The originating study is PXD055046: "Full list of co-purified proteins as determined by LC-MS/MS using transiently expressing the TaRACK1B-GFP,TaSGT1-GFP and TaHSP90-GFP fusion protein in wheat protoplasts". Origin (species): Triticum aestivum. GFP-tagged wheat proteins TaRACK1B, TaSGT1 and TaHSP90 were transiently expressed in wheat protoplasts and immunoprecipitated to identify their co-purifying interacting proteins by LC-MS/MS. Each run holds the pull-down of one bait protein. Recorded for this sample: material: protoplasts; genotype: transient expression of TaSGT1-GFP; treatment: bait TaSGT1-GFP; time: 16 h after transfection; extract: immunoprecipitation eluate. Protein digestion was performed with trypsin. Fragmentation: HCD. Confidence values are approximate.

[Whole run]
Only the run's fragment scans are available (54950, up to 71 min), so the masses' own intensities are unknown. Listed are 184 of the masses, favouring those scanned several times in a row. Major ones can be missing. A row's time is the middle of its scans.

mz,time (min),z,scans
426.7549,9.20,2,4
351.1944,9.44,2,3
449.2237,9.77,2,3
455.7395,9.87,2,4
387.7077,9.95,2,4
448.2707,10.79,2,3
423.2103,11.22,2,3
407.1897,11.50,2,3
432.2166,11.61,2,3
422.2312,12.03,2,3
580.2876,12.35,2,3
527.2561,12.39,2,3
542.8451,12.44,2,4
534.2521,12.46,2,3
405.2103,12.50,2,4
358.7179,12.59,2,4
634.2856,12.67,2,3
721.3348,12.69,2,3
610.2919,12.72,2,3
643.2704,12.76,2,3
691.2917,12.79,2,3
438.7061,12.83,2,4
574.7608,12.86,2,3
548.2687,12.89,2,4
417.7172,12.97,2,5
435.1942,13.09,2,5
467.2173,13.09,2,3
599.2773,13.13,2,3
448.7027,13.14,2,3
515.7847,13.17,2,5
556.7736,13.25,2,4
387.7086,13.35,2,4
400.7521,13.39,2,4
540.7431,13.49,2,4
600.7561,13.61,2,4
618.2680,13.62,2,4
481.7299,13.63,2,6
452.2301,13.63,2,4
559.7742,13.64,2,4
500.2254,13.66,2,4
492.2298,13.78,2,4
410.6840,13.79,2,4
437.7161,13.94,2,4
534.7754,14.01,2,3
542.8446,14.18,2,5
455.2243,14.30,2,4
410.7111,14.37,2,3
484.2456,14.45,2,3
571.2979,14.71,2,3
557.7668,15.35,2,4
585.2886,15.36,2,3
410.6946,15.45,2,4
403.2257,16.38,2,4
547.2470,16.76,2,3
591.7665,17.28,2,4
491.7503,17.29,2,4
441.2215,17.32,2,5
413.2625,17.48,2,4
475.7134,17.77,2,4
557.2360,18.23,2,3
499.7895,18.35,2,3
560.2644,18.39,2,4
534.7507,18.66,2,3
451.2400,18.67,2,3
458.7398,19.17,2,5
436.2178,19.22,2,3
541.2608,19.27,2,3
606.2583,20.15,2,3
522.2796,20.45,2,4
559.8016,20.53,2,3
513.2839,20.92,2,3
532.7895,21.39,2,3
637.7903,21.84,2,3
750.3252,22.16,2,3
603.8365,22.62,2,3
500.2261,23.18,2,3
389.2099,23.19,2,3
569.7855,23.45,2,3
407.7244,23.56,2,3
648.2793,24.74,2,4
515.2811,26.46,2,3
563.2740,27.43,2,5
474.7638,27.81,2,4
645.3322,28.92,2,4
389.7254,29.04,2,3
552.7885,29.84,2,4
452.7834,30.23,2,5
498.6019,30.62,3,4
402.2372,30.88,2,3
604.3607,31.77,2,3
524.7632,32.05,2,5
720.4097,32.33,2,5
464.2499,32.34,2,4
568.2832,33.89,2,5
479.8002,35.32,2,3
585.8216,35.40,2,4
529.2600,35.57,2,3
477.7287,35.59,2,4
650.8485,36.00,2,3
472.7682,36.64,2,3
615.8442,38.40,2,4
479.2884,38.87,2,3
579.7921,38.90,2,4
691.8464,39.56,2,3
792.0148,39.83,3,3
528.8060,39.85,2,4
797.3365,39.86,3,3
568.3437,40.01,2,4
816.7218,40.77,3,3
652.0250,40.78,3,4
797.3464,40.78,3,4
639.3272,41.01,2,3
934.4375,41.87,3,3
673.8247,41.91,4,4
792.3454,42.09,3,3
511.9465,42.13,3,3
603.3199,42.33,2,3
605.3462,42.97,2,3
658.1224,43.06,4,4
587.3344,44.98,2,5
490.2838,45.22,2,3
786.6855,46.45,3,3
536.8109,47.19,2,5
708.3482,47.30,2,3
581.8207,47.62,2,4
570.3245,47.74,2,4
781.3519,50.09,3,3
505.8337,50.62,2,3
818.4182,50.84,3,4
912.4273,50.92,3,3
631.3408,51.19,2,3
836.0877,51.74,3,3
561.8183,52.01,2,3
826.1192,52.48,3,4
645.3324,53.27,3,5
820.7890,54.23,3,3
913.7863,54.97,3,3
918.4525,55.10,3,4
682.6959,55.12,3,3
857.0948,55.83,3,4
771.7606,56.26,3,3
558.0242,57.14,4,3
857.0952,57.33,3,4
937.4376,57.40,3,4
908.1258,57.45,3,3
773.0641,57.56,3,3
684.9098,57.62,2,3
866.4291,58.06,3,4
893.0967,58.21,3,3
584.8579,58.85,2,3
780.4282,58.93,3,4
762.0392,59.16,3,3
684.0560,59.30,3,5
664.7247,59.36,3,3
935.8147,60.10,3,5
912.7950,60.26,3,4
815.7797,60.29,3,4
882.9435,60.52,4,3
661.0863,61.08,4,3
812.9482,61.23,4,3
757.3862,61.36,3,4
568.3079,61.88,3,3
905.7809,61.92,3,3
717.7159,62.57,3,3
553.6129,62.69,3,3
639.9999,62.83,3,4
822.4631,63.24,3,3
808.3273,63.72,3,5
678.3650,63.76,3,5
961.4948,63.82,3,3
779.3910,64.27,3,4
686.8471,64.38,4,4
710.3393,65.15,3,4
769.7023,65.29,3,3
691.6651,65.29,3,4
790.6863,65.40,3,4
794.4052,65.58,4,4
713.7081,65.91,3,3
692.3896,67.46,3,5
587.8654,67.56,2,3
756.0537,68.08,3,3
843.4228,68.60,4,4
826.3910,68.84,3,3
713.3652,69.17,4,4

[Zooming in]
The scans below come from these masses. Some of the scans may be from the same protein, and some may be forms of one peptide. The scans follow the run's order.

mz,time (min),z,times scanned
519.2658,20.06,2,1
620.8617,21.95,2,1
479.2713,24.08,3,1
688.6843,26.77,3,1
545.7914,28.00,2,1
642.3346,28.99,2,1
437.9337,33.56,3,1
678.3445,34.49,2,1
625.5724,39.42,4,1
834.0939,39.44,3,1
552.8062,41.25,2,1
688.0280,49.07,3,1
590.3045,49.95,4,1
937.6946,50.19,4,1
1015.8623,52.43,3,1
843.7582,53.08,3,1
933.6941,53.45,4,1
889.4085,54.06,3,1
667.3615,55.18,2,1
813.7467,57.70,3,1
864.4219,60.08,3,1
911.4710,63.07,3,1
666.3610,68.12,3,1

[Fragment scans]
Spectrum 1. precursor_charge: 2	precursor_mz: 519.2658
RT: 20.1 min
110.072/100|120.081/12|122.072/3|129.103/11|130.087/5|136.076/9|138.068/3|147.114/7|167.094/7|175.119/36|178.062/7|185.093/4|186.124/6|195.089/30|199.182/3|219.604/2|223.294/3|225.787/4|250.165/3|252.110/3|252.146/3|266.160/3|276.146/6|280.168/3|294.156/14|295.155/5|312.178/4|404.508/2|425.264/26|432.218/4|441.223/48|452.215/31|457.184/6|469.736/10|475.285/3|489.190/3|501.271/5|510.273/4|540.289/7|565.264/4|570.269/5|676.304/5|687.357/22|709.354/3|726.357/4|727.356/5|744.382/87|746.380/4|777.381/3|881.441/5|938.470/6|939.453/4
Call: VGHGFDLHR - 0.99
From: 2-C-methyl-D-erythritol 2,4-cyclodiphosphate synthase (LOC123128006, A0A3B6NT84)
Marked peaks: 110.072 is immonium H | 120.081 is immonium F | 129.103 is a2 | 167.094 is internal GH-CO | 175.119 is y1 | 195.089 is internal GH | 252.110 is internal GHG | 266.160 is a3 | 276.146 is b3-H2O | 294.156 is b3 | 295.155 is y2-NH3 | 312.178 is y2 | 425.264 is y3 | 432.218 is b8 2+ | 441.223 is y7 2+ | 457.184 is internal HGFD | 469.736 is y8 2+ | 540.289 is y4 | 687.357 is y5 | 726.357 is b7 | 727.356 is y6-NH3 | 744.382 is y6 | 881.441 is y7 | 938.470 is y8

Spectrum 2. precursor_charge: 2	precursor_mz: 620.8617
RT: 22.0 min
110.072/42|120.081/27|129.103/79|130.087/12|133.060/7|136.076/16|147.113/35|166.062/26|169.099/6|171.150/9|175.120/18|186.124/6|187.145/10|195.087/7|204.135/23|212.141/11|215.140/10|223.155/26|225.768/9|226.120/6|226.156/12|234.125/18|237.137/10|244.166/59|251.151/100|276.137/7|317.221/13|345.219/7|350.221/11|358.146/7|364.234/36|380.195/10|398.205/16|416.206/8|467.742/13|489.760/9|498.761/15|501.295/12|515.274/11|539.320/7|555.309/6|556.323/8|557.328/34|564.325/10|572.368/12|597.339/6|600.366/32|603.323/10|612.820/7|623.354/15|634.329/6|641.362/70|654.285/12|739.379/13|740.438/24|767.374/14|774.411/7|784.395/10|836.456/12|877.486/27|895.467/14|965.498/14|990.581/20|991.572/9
Call: LHLHVPAGATPK - 0.99
From: Lon protease homolog, mitochondrial (CAMPLR22A2D_LOCUS810, A0A9R1EPS3)
Marked peaks: 110.072 is immonium H | 129.103 is y1-H2O | 130.087 is y1-NH3 | 147.113 is y1 | 169.099 is internal PA | 223.155 is a2 | 226.120 is internal PAG | 226.156 is y2-H2O | 237.137 is internal HV | 244.166 is y2 | 251.151 is b2 | 345.219 is y3 | 350.221 is internal LHV | 364.234 is b3 | 398.205 is internal PAGAT | 501.295 is b4 | 555.309 is y11-H2O 2+ | 564.325 is y11 2+ | 572.368 is a5 | 600.366 is b5 | 623.354 is y7-H2O | 641.362 is y7 | 740.438 is y8 | 877.486 is y9 | 990.581 is y10

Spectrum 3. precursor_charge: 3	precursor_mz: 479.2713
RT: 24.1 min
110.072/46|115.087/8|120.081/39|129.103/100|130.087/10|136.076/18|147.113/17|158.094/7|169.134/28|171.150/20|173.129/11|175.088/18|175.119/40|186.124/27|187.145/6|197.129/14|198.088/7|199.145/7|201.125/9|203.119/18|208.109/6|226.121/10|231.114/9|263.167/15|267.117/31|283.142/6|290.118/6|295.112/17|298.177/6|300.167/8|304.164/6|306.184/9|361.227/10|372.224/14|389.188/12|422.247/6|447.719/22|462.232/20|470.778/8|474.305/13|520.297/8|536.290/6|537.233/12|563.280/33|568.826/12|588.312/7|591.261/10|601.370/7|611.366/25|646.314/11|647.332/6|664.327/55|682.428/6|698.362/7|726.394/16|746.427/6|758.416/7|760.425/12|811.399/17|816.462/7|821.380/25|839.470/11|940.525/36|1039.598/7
Call: GKNPVTLDHISVR - 0.50; else GKNPVTLDHLSVR - 0.50
Mass alone cannot separate the I and L versions.
From: Small nuclear ribonucleoprotein Sm D1 (CAMPLR22A2D_LOCUS3329, A0A7H4LJC8)
Marked peaks (top candidate): 110.072 is immonium H | 158.094 is y1-NH3 | 175.119 is y1 | 186.124 is b2 | 283.142 is b3-NH3 | 298.177 is internal PVT | 300.167 is b3 | 306.184 is y5 2+ | 474.305 is y4 | 520.297 is y9 2+ | 568.826 is y10 2+ | 611.366 is y5 | 726.394 is y6 | 839.470 is y7 | 940.525 is y8 | 1039.598 is y9

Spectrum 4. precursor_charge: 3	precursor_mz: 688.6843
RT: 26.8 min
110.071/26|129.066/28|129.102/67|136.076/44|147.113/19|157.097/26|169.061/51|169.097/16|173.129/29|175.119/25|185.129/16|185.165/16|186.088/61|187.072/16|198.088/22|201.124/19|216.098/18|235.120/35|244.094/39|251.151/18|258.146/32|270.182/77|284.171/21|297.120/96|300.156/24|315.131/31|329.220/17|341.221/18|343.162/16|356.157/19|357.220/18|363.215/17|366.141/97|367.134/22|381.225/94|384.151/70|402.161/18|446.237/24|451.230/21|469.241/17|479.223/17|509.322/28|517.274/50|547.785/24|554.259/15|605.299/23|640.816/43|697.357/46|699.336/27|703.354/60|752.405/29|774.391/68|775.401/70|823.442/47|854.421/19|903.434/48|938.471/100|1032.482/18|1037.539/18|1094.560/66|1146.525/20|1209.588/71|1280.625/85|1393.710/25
Call: EGQSIGVVADGQDKNGKPHK - 0.90
From: Ferredoxin--NADP reductase, chloroplastic (CFC21_095142, A0A9R1MX93)
Marked peaks: 110.071 is immonium H | 129.102 is y1-H2O | 147.113 is y1 | 169.061 is b2-H2O | 187.072 is b2 | 244.094 is internal ADG | 258.146 is internal SIG | 270.182 is internal IGV | 284.171 is y2 | 297.120 is b3-H2O | 315.131 is b3 | 343.162 is internal VADG | 363.215 is y3-H2O | 381.225 is y3 | 384.151 is b4-H2O | 402.161 is b4 | 509.322 is y4 | 517.274 is y9-H2O 2+ | 554.259 is b6-H2O | 697.357 is y13 2+ | 752.405 is b8-H2O | 775.401 is y15 2+ | 823.442 is b9-H2O | 938.471 is b10-H2O | 1393.710 is y13

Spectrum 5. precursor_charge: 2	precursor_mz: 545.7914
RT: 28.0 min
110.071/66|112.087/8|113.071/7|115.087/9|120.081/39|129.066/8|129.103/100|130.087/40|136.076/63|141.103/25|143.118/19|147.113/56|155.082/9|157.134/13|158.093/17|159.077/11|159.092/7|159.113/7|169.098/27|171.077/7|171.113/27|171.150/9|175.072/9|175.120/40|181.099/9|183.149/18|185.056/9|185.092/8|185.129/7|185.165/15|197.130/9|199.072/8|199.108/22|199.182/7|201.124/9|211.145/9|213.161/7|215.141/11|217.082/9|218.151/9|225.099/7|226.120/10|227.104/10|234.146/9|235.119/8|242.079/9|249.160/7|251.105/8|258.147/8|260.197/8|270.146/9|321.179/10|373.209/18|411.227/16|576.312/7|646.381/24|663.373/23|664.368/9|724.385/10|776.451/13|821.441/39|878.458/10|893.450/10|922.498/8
Call: APTPETYLAK - 0.98
From: Pentacotripeptide-repeat region of PRORP domain-containing protein (CAMPLR22A2D_LOCUS1690, A0A9R1ERJ9)
Marked peaks: 129.103 is y1-H2O | 130.087 is y1-NH3 | 136.076 is immonium Y | 141.103 is a2 | 147.113 is y1 | 169.098 is b2 | 201.124 is y2-NH3 | 218.151 is y2 | 270.146 is b3 | 411.227 is y7 2+ | 724.385 is y6 | 821.441 is y7 | 922.498 is y8

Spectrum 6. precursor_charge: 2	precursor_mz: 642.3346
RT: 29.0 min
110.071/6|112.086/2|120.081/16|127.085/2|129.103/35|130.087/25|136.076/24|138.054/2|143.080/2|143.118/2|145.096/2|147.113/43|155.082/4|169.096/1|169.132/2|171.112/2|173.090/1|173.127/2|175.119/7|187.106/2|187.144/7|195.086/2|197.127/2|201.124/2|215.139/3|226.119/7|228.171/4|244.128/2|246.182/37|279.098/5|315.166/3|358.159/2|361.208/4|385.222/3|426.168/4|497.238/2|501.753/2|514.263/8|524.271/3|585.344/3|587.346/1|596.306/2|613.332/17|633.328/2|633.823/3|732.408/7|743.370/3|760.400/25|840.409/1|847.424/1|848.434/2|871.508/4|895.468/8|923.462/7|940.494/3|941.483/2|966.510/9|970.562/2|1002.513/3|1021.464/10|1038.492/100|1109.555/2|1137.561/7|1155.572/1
Call: RVEEVFYDVK - 0.99
From: Translin (LOC123180940, A0A3B5ZTD5)
Marked peaks: 112.086 is immonium R-NH3 | 120.081 is immonium F | 129.103 is y1-H2O | 130.087 is y1-NH3 | 136.076 is immonium Y | 147.113 is y1 | 228.171 is y2-H2O | 246.182 is y2 | 279.098 is internal YD | 358.159 is internal VEE | 361.208 is y3 | 385.222 is b3 | 426.168 is internal FYD | 497.238 is b4-NH3 | 514.263 is b4 | 524.271 is y4 | 596.306 is b5-NH3 | 613.332 is b5 | 633.328 is parent-H2O 2+ | 633.823 is parent-NH3 2+ | 732.408 is a6 | 743.370 is b6-NH3 | 760.400 is b6 | 895.468 is a7 | 923.462 is b7 | 1021.464 is b8-NH3 | 1038.492 is b8 | 1109.555 is y9-H2O | 1137.561 is b9

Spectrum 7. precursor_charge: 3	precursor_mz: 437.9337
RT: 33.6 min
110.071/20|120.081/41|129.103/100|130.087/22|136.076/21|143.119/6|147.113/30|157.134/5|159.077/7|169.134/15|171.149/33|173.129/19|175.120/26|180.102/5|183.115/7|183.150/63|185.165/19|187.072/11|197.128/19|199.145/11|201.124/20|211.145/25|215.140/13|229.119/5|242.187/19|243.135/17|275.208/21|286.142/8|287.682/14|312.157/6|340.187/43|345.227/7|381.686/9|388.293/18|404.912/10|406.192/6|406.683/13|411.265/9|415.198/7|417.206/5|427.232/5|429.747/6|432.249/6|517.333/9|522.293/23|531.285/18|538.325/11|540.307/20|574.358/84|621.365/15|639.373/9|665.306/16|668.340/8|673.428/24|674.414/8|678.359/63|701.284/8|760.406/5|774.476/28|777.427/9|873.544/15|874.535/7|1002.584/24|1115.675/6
Call: VPIEVTVGELKK - 0.99
Marked peaks: 129.103 is y1-H2O | 130.087 is y1-NH3 | 147.113 is y1 | 169.134 is a2 | 197.128 is b2 | 275.208 is y2 | 286.142 is internal VGE | 287.682 is y5 2+ | 340.187 is internal PIE | 388.293 is y3 | 404.912 is y11 3+ | 517.333 is y4 | 538.325 is b5 | 540.307 is internal PIEVT | 574.358 is y5 | 621.365 is b6-H2O | 639.373 is b6 | 673.428 is y6 | 774.476 is y7 | 873.544 is y8 | 1002.584 is y9 | 1115.675 is y10

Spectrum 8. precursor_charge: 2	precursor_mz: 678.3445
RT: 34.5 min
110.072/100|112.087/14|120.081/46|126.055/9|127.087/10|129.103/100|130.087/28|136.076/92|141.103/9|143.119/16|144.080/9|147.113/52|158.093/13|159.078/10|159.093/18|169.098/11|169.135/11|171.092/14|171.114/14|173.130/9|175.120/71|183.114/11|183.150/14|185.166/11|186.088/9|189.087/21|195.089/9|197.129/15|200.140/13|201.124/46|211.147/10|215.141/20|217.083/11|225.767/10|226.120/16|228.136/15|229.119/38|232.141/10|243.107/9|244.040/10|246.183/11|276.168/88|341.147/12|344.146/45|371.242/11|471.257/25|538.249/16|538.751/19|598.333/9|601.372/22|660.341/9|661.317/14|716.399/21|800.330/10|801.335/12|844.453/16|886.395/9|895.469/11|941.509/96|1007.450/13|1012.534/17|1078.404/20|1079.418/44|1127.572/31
Call: VEDAPQDLALER - 0.99
From: S1 motif domain-containing protein (CFC21_043181, A0A9R1FP68)
Marked peaks: 112.087 is immonium R-NH3 | 158.093 is y1-NH3 | 175.120 is y1 | 201.124 is a2 | 229.119 is b2 | 341.147 is internal PQD | 344.146 is b3 | 471.257 is y8 2+ | 601.372 is y5 | 716.399 is y6 | 844.453 is y7 | 941.509 is y8 | 1012.534 is y9 | 1127.572 is y10

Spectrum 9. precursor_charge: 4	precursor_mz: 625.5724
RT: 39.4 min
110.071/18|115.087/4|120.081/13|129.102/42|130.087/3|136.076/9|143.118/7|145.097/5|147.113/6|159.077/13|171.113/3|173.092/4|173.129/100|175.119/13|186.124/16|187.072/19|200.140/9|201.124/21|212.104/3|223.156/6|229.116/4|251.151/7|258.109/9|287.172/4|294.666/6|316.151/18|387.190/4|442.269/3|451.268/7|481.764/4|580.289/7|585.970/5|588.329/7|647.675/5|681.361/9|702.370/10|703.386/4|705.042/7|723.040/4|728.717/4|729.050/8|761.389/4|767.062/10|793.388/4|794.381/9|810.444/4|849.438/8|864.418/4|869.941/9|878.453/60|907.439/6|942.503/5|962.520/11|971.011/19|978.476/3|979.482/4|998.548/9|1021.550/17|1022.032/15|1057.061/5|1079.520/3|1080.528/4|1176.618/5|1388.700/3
Call: SLDAATGKPNRPDVDLFNHYLR - 0.99
From: Pentacotripeptide-repeat region of PRORP domain-containing protein (CAMPLR22A2D_LOCUS1690, A0A9R1ERJ9)
Marked peaks: 110.071 is immonium H | 120.081 is immonium F | 136.076 is immonium Y | 145.097 is internal AT-CO | 159.077 is internal TG | 173.092 is internal AT | 173.129 is a2 | 175.119 is y1 | 186.124 is internal GK | 187.072 is internal DA | 201.124 is b2 | 212.104 is internal PN | 258.109 is internal DAA | 287.172 is internal TGK | 294.666 is y4 2+ | 316.151 is b3 | 387.190 is b4 | 451.268 is y3 | 481.764 is y7 2+ | 580.289 is internal PNRPD | 585.970 is y14 3+ | 588.329 is y4 | 647.675 is y16 3+ | 681.361 is y17 3+ | 702.370 is y5 | 705.042 is y18 3+ | 728.717 is y19 3+ | 729.050 is y19 3+ isotope | 767.062 is y20 3+ | 849.438 is y6 | 869.941 is y14-NH3 2+ | 878.453 is y14 2+ | 942.503 is y15 2+ | 962.520 is y7 | 971.011 is y16 2+ | 1057.061 is y18 2+ | 1176.618 is y9 | 1388.700 is y11

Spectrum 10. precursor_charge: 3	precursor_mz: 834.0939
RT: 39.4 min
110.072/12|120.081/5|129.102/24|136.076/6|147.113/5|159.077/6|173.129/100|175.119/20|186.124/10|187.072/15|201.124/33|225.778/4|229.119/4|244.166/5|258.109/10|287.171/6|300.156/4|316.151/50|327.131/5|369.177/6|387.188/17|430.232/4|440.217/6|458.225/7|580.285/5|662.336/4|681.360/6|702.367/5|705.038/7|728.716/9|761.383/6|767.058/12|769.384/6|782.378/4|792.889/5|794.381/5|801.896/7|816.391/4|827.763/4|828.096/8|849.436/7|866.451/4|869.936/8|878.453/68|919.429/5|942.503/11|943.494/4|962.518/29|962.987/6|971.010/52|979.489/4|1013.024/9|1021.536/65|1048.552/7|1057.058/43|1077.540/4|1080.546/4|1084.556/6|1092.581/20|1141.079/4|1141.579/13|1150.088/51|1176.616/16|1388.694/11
Call: SLDAATGKPNRPDVDLFNHYLR selected as M+1 - 0.99
From: Pentacotripeptide-repeat region of PRORP domain-containing protein (CAMPLR22A2D_LOCUS1690, A0A9R1ERJ9)
Marked peaks: 110.072 is immonium H | 120.081 is immonium F | 136.076 is immonium Y | 159.077 is internal TG | 173.129 is a2 | 175.119 is y1 | 186.124 is internal GK | 187.072 is internal DA | 201.124 is b2 | 229.119 is internal LD | 258.109 is internal DAA | 287.171 is internal TGK | 300.156 is internal LDA | 316.151 is b3 | 369.177 is b4-H2O | 387.188 is b4 | 430.232 is a5 | 440.217 is b5-H2O | 458.225 is b5 | 580.285 is internal PNRPD | 662.336 is b13 2+ | 702.367 is y5 | 728.716 is y19 3+ | 767.058 is y20 3+ | 769.384 is b15 2+ | 827.763 is parent-H2O 3+ | 828.096 is parent-NH3 3+ | 849.436 is y6 | 869.936 is y14-NH3 2+ | 878.453 is y14 2+ | 942.503 is y15 2+ | 962.518 is y7 | 971.010 is y16 2+ | 1013.024 is y17-NH3 2+ | 1021.536 is y17 2+ | 1048.552 is y18-NH3 2+ | 1057.058 is y18 2+ | 1077.540 is y8 | 1092.581 is y19 2+ | 1141.079 is y20-H2O 2+ | 1141.579 is y20-NH3 2+ | 1150.088 is y20 2+ | 1176.616 is y9 | 1388.694 is y11

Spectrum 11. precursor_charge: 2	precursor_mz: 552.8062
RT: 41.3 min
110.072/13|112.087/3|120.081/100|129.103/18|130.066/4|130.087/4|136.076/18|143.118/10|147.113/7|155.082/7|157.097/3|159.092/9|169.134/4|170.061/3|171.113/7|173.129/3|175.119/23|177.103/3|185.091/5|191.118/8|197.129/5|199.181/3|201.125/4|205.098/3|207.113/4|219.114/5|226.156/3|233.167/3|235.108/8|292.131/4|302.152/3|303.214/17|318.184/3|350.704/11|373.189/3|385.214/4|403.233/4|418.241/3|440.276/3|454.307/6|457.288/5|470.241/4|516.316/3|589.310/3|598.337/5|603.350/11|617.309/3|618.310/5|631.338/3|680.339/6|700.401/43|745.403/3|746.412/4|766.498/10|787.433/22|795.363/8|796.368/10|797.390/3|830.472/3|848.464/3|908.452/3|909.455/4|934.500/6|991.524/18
Call: LGFSPSIVER - 0.99
From: Amine oxidase domain-containing protein (LOC123187872, A0A3B6AUI7)
Marked peaks: 112.087 is immonium R-NH3 | 120.081 is immonium F | 143.118 is a2 | 157.097 is internal SP-CO | 171.113 is b2 | 173.129 is internal SI-CO | 175.119 is y1 | 177.103 is internal GF-CO | 185.091 is internal SP | 201.125 is internal SI | 205.098 is internal GF | 207.113 is internal FS-CO | 235.108 is internal FS | 292.131 is internal GFS | 318.184 is b3 | 350.704 is y6 2+ | 403.233 is y3 | 516.316 is y4 | 603.350 is y5 | 700.401 is y6 | 787.433 is y7 | 934.500 is y8 | 991.524 is y9
Probably mixed in: KPPGFAFIDFDDKR, 3+, precursor 551.62. Ions: 226.156 is b2 | 303.214 is y2 | 418.241 is y3 | 598.337 is b6 | 680.339 is y5 | 745.403 is b7 | 795.363 is y6 | 908.452 is y7

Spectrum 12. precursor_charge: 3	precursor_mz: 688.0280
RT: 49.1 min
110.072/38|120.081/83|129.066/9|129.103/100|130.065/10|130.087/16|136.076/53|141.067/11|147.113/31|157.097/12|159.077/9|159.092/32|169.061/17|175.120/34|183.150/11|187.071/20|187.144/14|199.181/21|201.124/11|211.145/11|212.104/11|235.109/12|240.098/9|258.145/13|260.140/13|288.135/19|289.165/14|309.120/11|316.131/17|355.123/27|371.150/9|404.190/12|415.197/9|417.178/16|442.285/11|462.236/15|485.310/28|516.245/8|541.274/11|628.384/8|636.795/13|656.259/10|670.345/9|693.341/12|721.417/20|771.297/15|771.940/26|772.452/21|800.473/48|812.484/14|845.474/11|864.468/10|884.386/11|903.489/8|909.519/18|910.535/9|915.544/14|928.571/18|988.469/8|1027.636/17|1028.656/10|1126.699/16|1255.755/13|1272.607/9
Call: EGADFTWEVVKPLKWEK - 0.99
From: S-adenosylmethionine synthase (SAMS, B0LXM0)
Marked peaks: 120.081 is immonium F | 129.103 is y1-H2O | 130.087 is y1-NH3 | 147.113 is y1 | 159.077 is a2 | 159.092 is immonium W | 169.061 is b2-H2O | 187.071 is b2 | 240.098 is b3-H2O | 258.145 is y2-H2O | 355.123 is b4-H2O | 415.197 is internal WEV | 417.178 is internal TWE | 462.236 is y3 | 516.245 is internal TWEV | 628.384 is y10 2+ | 721.417 is y11 2+ | 771.940 is y12 2+ | 800.473 is y6 | 845.474 is y13 2+ | 928.571 is y7 | 1027.636 is y8 | 1126.699 is y9 | 1255.755 is y10

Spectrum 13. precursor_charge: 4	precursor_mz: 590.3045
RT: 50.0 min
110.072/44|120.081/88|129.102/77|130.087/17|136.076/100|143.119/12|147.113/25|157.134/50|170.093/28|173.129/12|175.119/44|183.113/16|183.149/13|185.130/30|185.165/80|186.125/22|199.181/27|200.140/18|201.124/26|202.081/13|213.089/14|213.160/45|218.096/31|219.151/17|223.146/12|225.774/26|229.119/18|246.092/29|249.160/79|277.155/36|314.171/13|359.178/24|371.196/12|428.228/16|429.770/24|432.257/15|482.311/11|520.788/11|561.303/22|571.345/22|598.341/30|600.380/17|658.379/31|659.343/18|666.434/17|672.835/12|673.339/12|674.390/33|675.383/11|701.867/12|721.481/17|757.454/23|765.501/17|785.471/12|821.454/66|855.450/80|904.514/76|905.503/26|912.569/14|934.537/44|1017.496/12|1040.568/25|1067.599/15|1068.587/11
Call: VLIDSSNLDDFVGKPVFHAER - 0.60
From: Lon protease homolog, mitochondrial (CAMPLR22A2D_LOCUS810, A0A9R1EPS3), if the peptide is right
Marked peaks: 110.072 is immonium H | 120.081 is immonium F | 175.119 is y1 | 185.165 is a2 | 213.160 is b2 | 428.228 is y7 2+ | 520.788 is y9 2+ | 855.450 is y7 | 1040.568 is y9
Probably mixed in: LRPVVGVHFVALPLPR, 3+, precursor 590.70. Ions: 482.311 is y4 | 666.434 is y6 | 765.501 is y7 | 912.569 is y8

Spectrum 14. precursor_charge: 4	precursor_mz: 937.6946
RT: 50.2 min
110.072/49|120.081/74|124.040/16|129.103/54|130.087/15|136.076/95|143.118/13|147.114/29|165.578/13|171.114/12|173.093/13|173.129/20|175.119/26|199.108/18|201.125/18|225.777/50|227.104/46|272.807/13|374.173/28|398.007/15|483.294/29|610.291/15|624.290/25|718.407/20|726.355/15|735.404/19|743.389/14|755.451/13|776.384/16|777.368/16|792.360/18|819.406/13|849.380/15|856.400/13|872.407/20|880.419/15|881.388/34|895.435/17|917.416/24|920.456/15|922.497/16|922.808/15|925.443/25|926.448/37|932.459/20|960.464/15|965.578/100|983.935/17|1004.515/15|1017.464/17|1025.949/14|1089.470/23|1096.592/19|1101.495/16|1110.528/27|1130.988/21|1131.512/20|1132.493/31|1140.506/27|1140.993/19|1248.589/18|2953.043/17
Call: RPEEIGAGDQGHM[Oxidation]FGYATDETPEFMPLSHVLATK - 0.90
From: S-adenosylmethionine synthase (SAMS, B0LXM0)
Marked peaks: 110.072 is immonium H | 120.081 is immonium F | 129.103 is y1-H2O | 130.087 is y1-NH3 | 136.076 is immonium Y | 147.114 is y1 | 374.173 is internal PEF | 483.294 is y9 2+ | 624.290 is b12 2+ | 735.404 is y13 2+ | 755.451 is y7 | 881.388 is b16 2+ | 925.443 is b9 | 965.578 is y9 | 1089.470 is b20 2+ | 1110.528 is b11 | 1130.988 is b21-H2O 2+

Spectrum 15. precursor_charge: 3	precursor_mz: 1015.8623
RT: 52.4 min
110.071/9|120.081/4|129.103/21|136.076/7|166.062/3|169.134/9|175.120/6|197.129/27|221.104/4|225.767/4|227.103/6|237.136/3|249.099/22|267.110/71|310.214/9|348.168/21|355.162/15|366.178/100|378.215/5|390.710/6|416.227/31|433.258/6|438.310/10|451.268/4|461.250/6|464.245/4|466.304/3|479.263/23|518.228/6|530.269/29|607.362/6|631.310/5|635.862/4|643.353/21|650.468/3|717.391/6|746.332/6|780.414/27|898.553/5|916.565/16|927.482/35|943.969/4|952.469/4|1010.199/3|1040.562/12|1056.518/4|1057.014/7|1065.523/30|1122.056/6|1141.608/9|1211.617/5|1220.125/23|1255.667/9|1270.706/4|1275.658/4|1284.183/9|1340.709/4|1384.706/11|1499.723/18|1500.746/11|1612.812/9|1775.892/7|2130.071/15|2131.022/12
Call: EHVIKPVIPEQYLDENTIFHLNPSGR - 0.99
From: S-adenosylmethionine synthase (SAMS, B0LXM0)
Marked peaks: 110.071 is immonium H | 120.081 is immonium F | 136.076 is immonium Y | 169.134 is internal PV-CO | 175.120 is y1 | 197.129 is internal PV | 227.103 is internal PE | 237.136 is internal HV | 249.099 is b2-H2O | 267.110 is b2 | 310.214 is internal PVI | 348.168 is b3-H2O | 355.162 is internal PEQ | 366.178 is b3 | 390.710 is y7 2+ | 416.227 is y4 | 438.310 is internal VIKP | 451.268 is a4 | 461.250 is b4-H2O | 464.245 is y8 2+ | 479.263 is b4 | 518.228 is internal PEQY | 530.269 is y5 | 607.362 is b5 | 631.310 is internal PEQYL | 635.862 is b11 2+ | 643.353 is y6 | 717.391 is b12 2+ | 780.414 is y7 | 898.553 is b8-H2O | 916.565 is b8 | 927.482 is y8 | 952.469 is y16 2+ | 1010.199 is parent-NH3 3+ | 1040.562 is y9 | 1056.518 is y18-H2O 2+ | 1057.014 is y18-NH3 2+ | 1065.523 is y18 2+ | 1122.056 is y19 2+ | 1141.608 is y10 | 1211.617 is y21-NH3 2+ | 1220.125 is y21 2+ | 1255.667 is y11 | 1270.706 is b11 | 1275.658 is y22-NH3 2+ | 1284.183 is y22 2+ | 1340.709 is y23 2+ | 1384.706 is y12 | 1499.723 is y13 | 1612.812 is y14 | 1775.892 is y15

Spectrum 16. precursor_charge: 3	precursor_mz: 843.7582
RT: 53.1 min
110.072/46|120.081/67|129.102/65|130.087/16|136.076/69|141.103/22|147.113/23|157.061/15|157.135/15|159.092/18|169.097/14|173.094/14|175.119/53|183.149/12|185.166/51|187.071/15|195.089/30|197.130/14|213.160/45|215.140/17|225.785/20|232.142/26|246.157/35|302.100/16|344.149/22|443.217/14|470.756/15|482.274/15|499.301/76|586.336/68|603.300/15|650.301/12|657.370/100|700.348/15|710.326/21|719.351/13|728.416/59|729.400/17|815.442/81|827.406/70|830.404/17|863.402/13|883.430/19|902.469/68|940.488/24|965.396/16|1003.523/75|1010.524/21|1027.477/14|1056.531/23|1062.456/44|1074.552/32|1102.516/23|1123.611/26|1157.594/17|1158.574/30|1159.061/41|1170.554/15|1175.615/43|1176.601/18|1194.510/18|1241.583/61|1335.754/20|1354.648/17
Call: GHFGDTIVIDDALTATSSAASPAVGR - 0.99
From: Dirigent protein (CFC21_034045, A0A9R1F2X9)
Marked peaks: 110.072 is immonium H | 120.081 is immonium F | 141.103 is internal PA-CO | 169.097 is internal PA | 173.094 is internal TA | 175.119 is y1 | 185.166 is internal IV-CO | 187.071 is internal DA | 195.089 is b2 | 197.130 is internal TI-H2O | 213.160 is internal IV | 215.140 is internal TI | 232.142 is y2 | 302.100 is internal DDA | 344.149 is internal IDD | 443.217 is y10-NH3 2+ | 470.756 is b9 2+ | 482.274 is y5-NH3 | 499.301 is y5 | 586.336 is y6 | 657.370 is y7 | 710.326 is b7-H2O | 719.351 is b14-H2O 2+ | 728.416 is y8 | 815.442 is y9 | 827.406 is b8 | 902.469 is y10 | 940.488 is b9 | 1003.523 is y11 | 1056.531 is y12-H2O | 1074.552 is y12 | 1157.594 is y13-H2O | 1158.574 is y13-NH3 | 1170.554 is b11 | 1175.615 is y13 | 1241.583 is b12 | 1354.648 is b13

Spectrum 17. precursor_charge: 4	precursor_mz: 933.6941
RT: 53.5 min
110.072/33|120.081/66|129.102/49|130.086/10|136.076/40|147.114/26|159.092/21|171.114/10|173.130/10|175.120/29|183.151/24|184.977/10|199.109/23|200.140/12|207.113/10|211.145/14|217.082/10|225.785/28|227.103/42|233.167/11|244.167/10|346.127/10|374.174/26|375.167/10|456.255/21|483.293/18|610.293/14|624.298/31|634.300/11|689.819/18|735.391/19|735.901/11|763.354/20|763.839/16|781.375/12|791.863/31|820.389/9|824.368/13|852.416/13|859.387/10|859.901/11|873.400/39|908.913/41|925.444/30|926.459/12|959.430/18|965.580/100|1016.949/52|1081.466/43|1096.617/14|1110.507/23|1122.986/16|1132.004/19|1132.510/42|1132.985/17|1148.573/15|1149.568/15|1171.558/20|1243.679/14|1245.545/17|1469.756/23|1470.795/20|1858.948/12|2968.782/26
Against scan 14, the neutral mass is about 16.00 Da lighter. The peaks in common include scan 14's b9, b11, b12 2+, y1, y9, y9 2+ and y13 2+. Moved by the same mass, divided by the ion's charge: that scan's b16 2+ to 873.400, b20 2+ to 1081.466.
Call: RPEEIGAGDQGHMFGYATDETPEFMPLSHVLATK - 0.90
From: S-adenosylmethionine synthase (SAMS, B0LXM0)
Marked peaks: 110.072 is immonium H | 120.081 is immonium F | 129.102 is y1-H2O | 130.086 is y1-NH3 | 136.076 is immonium Y | 147.114 is y1 | 171.114 is internal IG | 183.151 is internal PL-CO | 199.109 is internal TP | 211.145 is internal PL | 217.082 is internal TD | 227.103 is internal PE | 346.127 is internal TDE | 374.174 is internal PEF | 483.293 is y9 2+ | 624.298 is b12 2+ | 689.819 is b13 2+ | 735.391 is y13 2+ | 763.354 is b14 2+ | 791.863 is b15 2+ | 873.400 is b16 2+ | 908.913 is b17 2+ | 925.444 is b9 | 959.430 is b18 2+ | 965.580 is y9 | 1016.949 is b19 2+ | 1081.466 is b20 2+ | 1096.617 is y10 | 1110.507 is b11 | 1122.986 is b21-H2O 2+ | 1132.004 is b21 2+ | 1132.510 is b21 2+ isotope | 1243.679 is y11 | 1469.756 is y13

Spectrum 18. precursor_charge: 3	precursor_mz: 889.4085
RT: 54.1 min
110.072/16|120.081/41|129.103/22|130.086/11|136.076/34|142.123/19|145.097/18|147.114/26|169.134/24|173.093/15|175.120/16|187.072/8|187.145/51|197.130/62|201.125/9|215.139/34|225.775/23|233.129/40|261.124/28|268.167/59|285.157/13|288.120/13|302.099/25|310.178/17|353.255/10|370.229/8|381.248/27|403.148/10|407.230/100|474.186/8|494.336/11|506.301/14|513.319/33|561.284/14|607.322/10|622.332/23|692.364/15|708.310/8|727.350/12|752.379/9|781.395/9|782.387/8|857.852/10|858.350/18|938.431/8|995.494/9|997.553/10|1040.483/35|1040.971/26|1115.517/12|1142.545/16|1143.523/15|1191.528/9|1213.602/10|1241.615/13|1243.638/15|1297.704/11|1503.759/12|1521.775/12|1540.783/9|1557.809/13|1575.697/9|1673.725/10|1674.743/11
Call: ITADDAPGETWHMVFSTDGEVPYK - 0.90
From: Ferredoxin--NADP reductase, chloroplastic (CFC21_095142, A0A9R1MX93)
Marked peaks: 110.072 is immonium H | 120.081 is immonium F | 129.103 is y1-H2O | 130.086 is y1-NH3 | 136.076 is immonium Y | 145.097 is internal TA-CO | 147.114 is y1 | 173.093 is internal TA | 187.072 is internal AD | 187.145 is a2 | 197.130 is b2-H2O | 215.139 is b2 | 233.129 is internal PY-CO | 261.124 is internal PY | 268.167 is b3-H2O | 288.120 is internal TAD | 302.099 is internal ADD | 310.178 is y2 | 403.148 is internal TADD | 407.230 is y3 | 506.301 is y4 | 692.364 is y6 | 708.310 is internal PGETWH | 1040.483 is y18 2+ | 1142.545 is y10 | 1241.615 is y11

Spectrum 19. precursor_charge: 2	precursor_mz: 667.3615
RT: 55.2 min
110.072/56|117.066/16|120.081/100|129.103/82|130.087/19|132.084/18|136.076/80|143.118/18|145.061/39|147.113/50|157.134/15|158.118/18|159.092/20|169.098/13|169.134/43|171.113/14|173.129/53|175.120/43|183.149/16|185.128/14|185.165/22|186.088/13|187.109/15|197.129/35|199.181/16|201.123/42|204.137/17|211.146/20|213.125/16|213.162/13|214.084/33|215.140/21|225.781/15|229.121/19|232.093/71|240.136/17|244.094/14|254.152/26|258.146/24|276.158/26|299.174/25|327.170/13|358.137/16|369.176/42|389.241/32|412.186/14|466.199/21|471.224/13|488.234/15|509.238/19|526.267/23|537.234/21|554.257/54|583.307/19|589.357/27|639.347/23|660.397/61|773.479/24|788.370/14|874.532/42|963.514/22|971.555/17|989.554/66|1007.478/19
Call: SGSLDTLASIIEK - 0.99
From: Pentacotripeptide-repeat region of PRORP domain-containing protein (CAMPLR22A2D_LOCUS1690, A0A9R1ERJ9)
Marked peaks: 117.066 is a2 | 129.103 is y1-H2O | 130.087 is y1-NH3 | 145.061 is b2 | 147.113 is y1 | 214.084 is b3-H2O | 232.093 is b3 | 258.146 is y2-H2O | 276.158 is y2 | 327.170 is b4-H2O | 389.241 is y3 | 589.357 is y5 | 660.397 is y6 | 773.479 is y7 | 874.532 is y8 | 989.554 is y9

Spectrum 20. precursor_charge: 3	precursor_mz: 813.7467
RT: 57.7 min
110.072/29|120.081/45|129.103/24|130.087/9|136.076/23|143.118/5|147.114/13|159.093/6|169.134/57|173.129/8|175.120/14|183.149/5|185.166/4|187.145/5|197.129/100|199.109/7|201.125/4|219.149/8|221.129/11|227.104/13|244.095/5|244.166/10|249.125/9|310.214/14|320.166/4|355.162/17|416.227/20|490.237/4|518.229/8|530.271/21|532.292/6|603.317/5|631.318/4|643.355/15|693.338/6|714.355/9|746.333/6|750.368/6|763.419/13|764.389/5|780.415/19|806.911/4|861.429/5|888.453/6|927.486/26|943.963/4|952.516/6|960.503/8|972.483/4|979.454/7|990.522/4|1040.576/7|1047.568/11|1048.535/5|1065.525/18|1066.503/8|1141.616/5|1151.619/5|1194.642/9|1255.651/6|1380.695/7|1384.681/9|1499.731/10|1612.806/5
Relative to scan 15, the neutral mass is about 606.35 Da lighter. Recurring here: that scan's y7, y8, y9, y10, y11, y13, y14 and y18 2+. Moved by the same mass: scan 15's b8 to 310.214 (b3 here).
Call: PVIPEQYLDENTIFHLNPSGR - 0.99
From: S-adenosylmethionine synthase (SAMS, B0LXM0)
Marked peaks: 110.072 is immonium H | 120.081 is immonium F | 136.076 is immonium Y | 169.134 is a2 | 175.120 is y1 | 197.129 is b2 | 199.109 is internal PE-CO | 227.104 is internal PE | 244.095 is internal EN | 310.214 is b3 | 355.162 is internal PEQ | 416.227 is y4 | 518.229 is internal PEQY | 530.271 is y5 | 643.355 is y6 | 750.368 is y13 2+ | 780.415 is y7 | 806.911 is y14 2+ | 927.486 is y8 | 943.963 is y16-NH3 2+ | 1040.576 is y9 | 1065.525 is y18 2+ | 1141.616 is y10 | 1255.651 is y11 | 1499.731 is y13 | 1612.806 is y14

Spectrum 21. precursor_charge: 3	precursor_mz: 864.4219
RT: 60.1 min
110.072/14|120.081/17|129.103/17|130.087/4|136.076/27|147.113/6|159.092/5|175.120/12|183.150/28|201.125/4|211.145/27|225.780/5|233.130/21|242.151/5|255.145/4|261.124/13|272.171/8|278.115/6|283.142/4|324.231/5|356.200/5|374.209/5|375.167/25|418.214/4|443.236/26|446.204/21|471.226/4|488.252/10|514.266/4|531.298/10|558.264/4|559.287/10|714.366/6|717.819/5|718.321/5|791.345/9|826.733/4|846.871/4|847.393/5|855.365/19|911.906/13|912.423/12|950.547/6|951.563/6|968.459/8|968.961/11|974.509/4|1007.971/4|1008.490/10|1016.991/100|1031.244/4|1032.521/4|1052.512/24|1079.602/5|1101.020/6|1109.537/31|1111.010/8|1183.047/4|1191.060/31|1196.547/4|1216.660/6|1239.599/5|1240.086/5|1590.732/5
Call: LPYNAPLIQFSSWMGGDRDGNPR - 0.50; else IPYNAPLIQFSSWMGGDRDGNPR - 0.50
Mass alone cannot separate the I and L versions.
Marked peaks (top candidate): 120.081 is immonium F | 136.076 is immonium Y | 159.092 is immonium W | 175.120 is y1 | 183.150 is a2 | 211.145 is b2 | 233.130 is internal PY-CO | 242.151 is internal IQ | 255.145 is y2-NH3 | 261.124 is internal PY | 272.171 is y2 | 278.115 is internal YN | 283.142 is internal NAP | 324.231 is internal PLI | 356.200 is b3-H2O | 374.209 is b3 | 375.167 is internal PYN | 443.236 is y4 | 446.204 is internal PYNA | 471.226 is b4-NH3 | 488.252 is b4 | 531.298 is a5 | 558.264 is y5 | 559.287 is b5 | 714.366 is y6 | 717.819 is y13 2+ | 718.321 is y13 2+ isotope | 791.345 is y14 2+ | 826.733 is y22 3+ | 846.871 is y15-NH3 2+ | 855.365 is y15 2+ | 911.906 is y16 2+ | 968.459 is y17 2+ | 968.961 is y17 2+ isotope | 1007.971 is y18-H2O 2+ | 1008.490 is b18-H2O 2+ | 1016.991 is y18 2+ | 1052.512 is y19 2+ | 1101.020 is y20-NH3 2+ | 1109.537 is y20 2+ | 1191.060 is y21 2+ | 1239.599 is y22 2+

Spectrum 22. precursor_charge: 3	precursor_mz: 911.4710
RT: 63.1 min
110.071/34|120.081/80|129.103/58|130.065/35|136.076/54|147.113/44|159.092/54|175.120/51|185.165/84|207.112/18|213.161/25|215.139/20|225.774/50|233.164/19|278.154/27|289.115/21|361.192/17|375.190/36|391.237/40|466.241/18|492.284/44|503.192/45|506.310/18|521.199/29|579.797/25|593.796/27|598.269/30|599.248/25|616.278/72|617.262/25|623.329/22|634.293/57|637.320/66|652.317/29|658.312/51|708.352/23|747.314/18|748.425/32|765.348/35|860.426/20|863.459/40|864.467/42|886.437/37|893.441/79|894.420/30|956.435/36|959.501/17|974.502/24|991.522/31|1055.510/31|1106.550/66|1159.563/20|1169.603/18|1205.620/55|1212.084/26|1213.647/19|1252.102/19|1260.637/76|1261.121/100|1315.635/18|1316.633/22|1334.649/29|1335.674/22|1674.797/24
Call: LVPPRDWPPPGWEVDQDELAFIR - 0.90
From: S1 motif domain-containing protein (CFC21_043181, A0A9R1FP68)
Marked peaks: 120.081 is immonium F | 159.092 is immonium W | 175.120 is y1 | 185.165 is a2 | 213.161 is b2 | 466.241 is internal PPRD | 506.310 is y4 | 652.317 is internal PPRDW | 748.425 is y6 | 863.459 is y7 | 864.467 is b7 | 886.437 is y15 2+ | 974.502 is y8-NH3 | 991.522 is y8 | 1106.550 is y9 | 1205.620 is y10 | 1212.084 is y20 2+ | 1252.102 is y21-NH3 2+ | 1260.637 is y21 2+ | 1316.633 is y11-H2O | 1334.649 is y11 | 1674.797 is y14

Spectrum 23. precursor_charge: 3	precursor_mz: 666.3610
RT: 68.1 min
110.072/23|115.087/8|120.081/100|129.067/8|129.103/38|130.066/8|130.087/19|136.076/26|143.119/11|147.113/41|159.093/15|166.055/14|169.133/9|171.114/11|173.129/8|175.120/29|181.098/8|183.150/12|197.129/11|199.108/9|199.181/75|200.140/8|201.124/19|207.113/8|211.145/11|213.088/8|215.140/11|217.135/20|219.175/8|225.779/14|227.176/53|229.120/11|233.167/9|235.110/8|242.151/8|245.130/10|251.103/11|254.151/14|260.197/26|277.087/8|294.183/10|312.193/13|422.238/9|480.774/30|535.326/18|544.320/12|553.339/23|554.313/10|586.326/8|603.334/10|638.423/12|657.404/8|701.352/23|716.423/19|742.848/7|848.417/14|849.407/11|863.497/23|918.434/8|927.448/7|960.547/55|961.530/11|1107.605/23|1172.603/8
Call: unassigned

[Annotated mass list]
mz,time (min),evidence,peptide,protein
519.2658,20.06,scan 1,VGHGFDLHR,"2-C-methyl-D-erythritol 2,4-cyclodiphosphate synthase (A0A3B6NT84)"
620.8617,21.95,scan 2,LHLHVPAGATPK,"Lon protease homolog, mitochondrial (A0A9R1EPS3)"
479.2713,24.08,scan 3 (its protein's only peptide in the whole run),GKNPVTLDHISVR (I or L uncertain),Small nuclear ribonucleoprotein Sm D1 (A0A7H4LJC8) (rests on one peptide)
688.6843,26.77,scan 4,EGQSIGVVADGQDKNGKPHK,"Ferredoxin--NADP reductase, chloroplastic (A0A9R1MX93)"
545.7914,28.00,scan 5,APTPETYLAK,Pentacotripeptide-repeat region of PRORP domain-containing protein (A0A9R1ERJ9)
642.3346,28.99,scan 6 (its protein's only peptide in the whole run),RVEEVFYDVK,Translin (A0A3B5ZTD5) (rests on one peptide)
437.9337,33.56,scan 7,VPIEVTVGELKK,-
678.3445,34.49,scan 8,VEDAPQDLALER,S1 motif domain-containing protein (A0A9R1FP68)
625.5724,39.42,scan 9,SLDAATGKPNRPDVDLFNHYLR,Pentacotripeptide-repeat region of PRORP domain-containing protein (A0A9R1ERJ9)
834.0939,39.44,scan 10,SLDAATGKPNRPDVDLFNHYLR selected as M+1,Pentacotripeptide-repeat region of PRORP domain-containing protein (A0A9R1ERJ9)
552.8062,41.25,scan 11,LGFSPSIVER,Amine oxidase domain-containing protein (A0A3B6AUI7)
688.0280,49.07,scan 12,EGADFTWEVVKPLKWEK,SAMS
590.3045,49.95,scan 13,VLIDSSNLDDFVGKPVFHAER (uncertain),"Lon protease homolog, mitochondrial (A0A9R1EPS3), if the peptide is right"
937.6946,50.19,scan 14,RPEEIGAGDQGHM[Oxidation]FGYATDETPEFMPLSHVLATK,SAMS
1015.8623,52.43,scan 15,EHVIKPVIPEQYLDENTIFHLNPSGR,SAMS
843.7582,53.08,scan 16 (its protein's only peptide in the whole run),GHFGDTIVIDDALTATSSAASPAVGR,Dirigent protein (A0A9R1F2X9) (rests on one peptide)
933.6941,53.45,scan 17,RPEEIGAGDQGHMFGYATDETPEFMPLSHVLATK,SAMS
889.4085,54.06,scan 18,ITADDAPGETWHMVFSTDGEVPYK,"Ferredoxin--NADP reductase, chloroplastic (A0A9R1MX93)"
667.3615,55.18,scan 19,SGSLDTLASIIEK,Pentacotripeptide-repeat region of PRORP domain-containing protein (A0A9R1ERJ9)
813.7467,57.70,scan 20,PVIPEQYLDENTIFHLNPSGR,SAMS
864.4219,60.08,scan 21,LPYNAPLIQFSSWMGGDRDGNPR (I or L uncertain),-
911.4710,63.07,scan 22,LVPPRDWPPPGWEVDQDELAFIR,S1 motif domain-containing protein (A0A9R1FP68)
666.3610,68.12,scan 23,no label,-

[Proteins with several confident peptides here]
- Scans 4 and 18: 2 peptides of Ferredoxin--NADP reductase, chloroplastic (CFC21_095142, A0A9R1MX93). These scans cover residues 95-138 of its 361 residues.
- Scans 5, 9, 10 and 19: 3 peptides of Pentacotripeptide-repeat region of PRORP domain-containing protein (CAMPLR22A2D_LOCUS1690, A0A9R1ERJ9). These scans cover residues 39-60, 171-183 and 278-287 of its 521 residues.
- Scans 8 and 22: 2 peptides of S1 motif domain-containing protein (CFC21_043181, A0A9R1FP68). These scans cover residues 151-173 and 199-210 of its 652 residues.
- Scans 12, 14, 15, 17 and 20: 4 peptides of S-adenosylmethionine synthase (SAMS, B0LXM0). These scans cover residues 117-150, 215-240 and 377-393 of its 396 residues.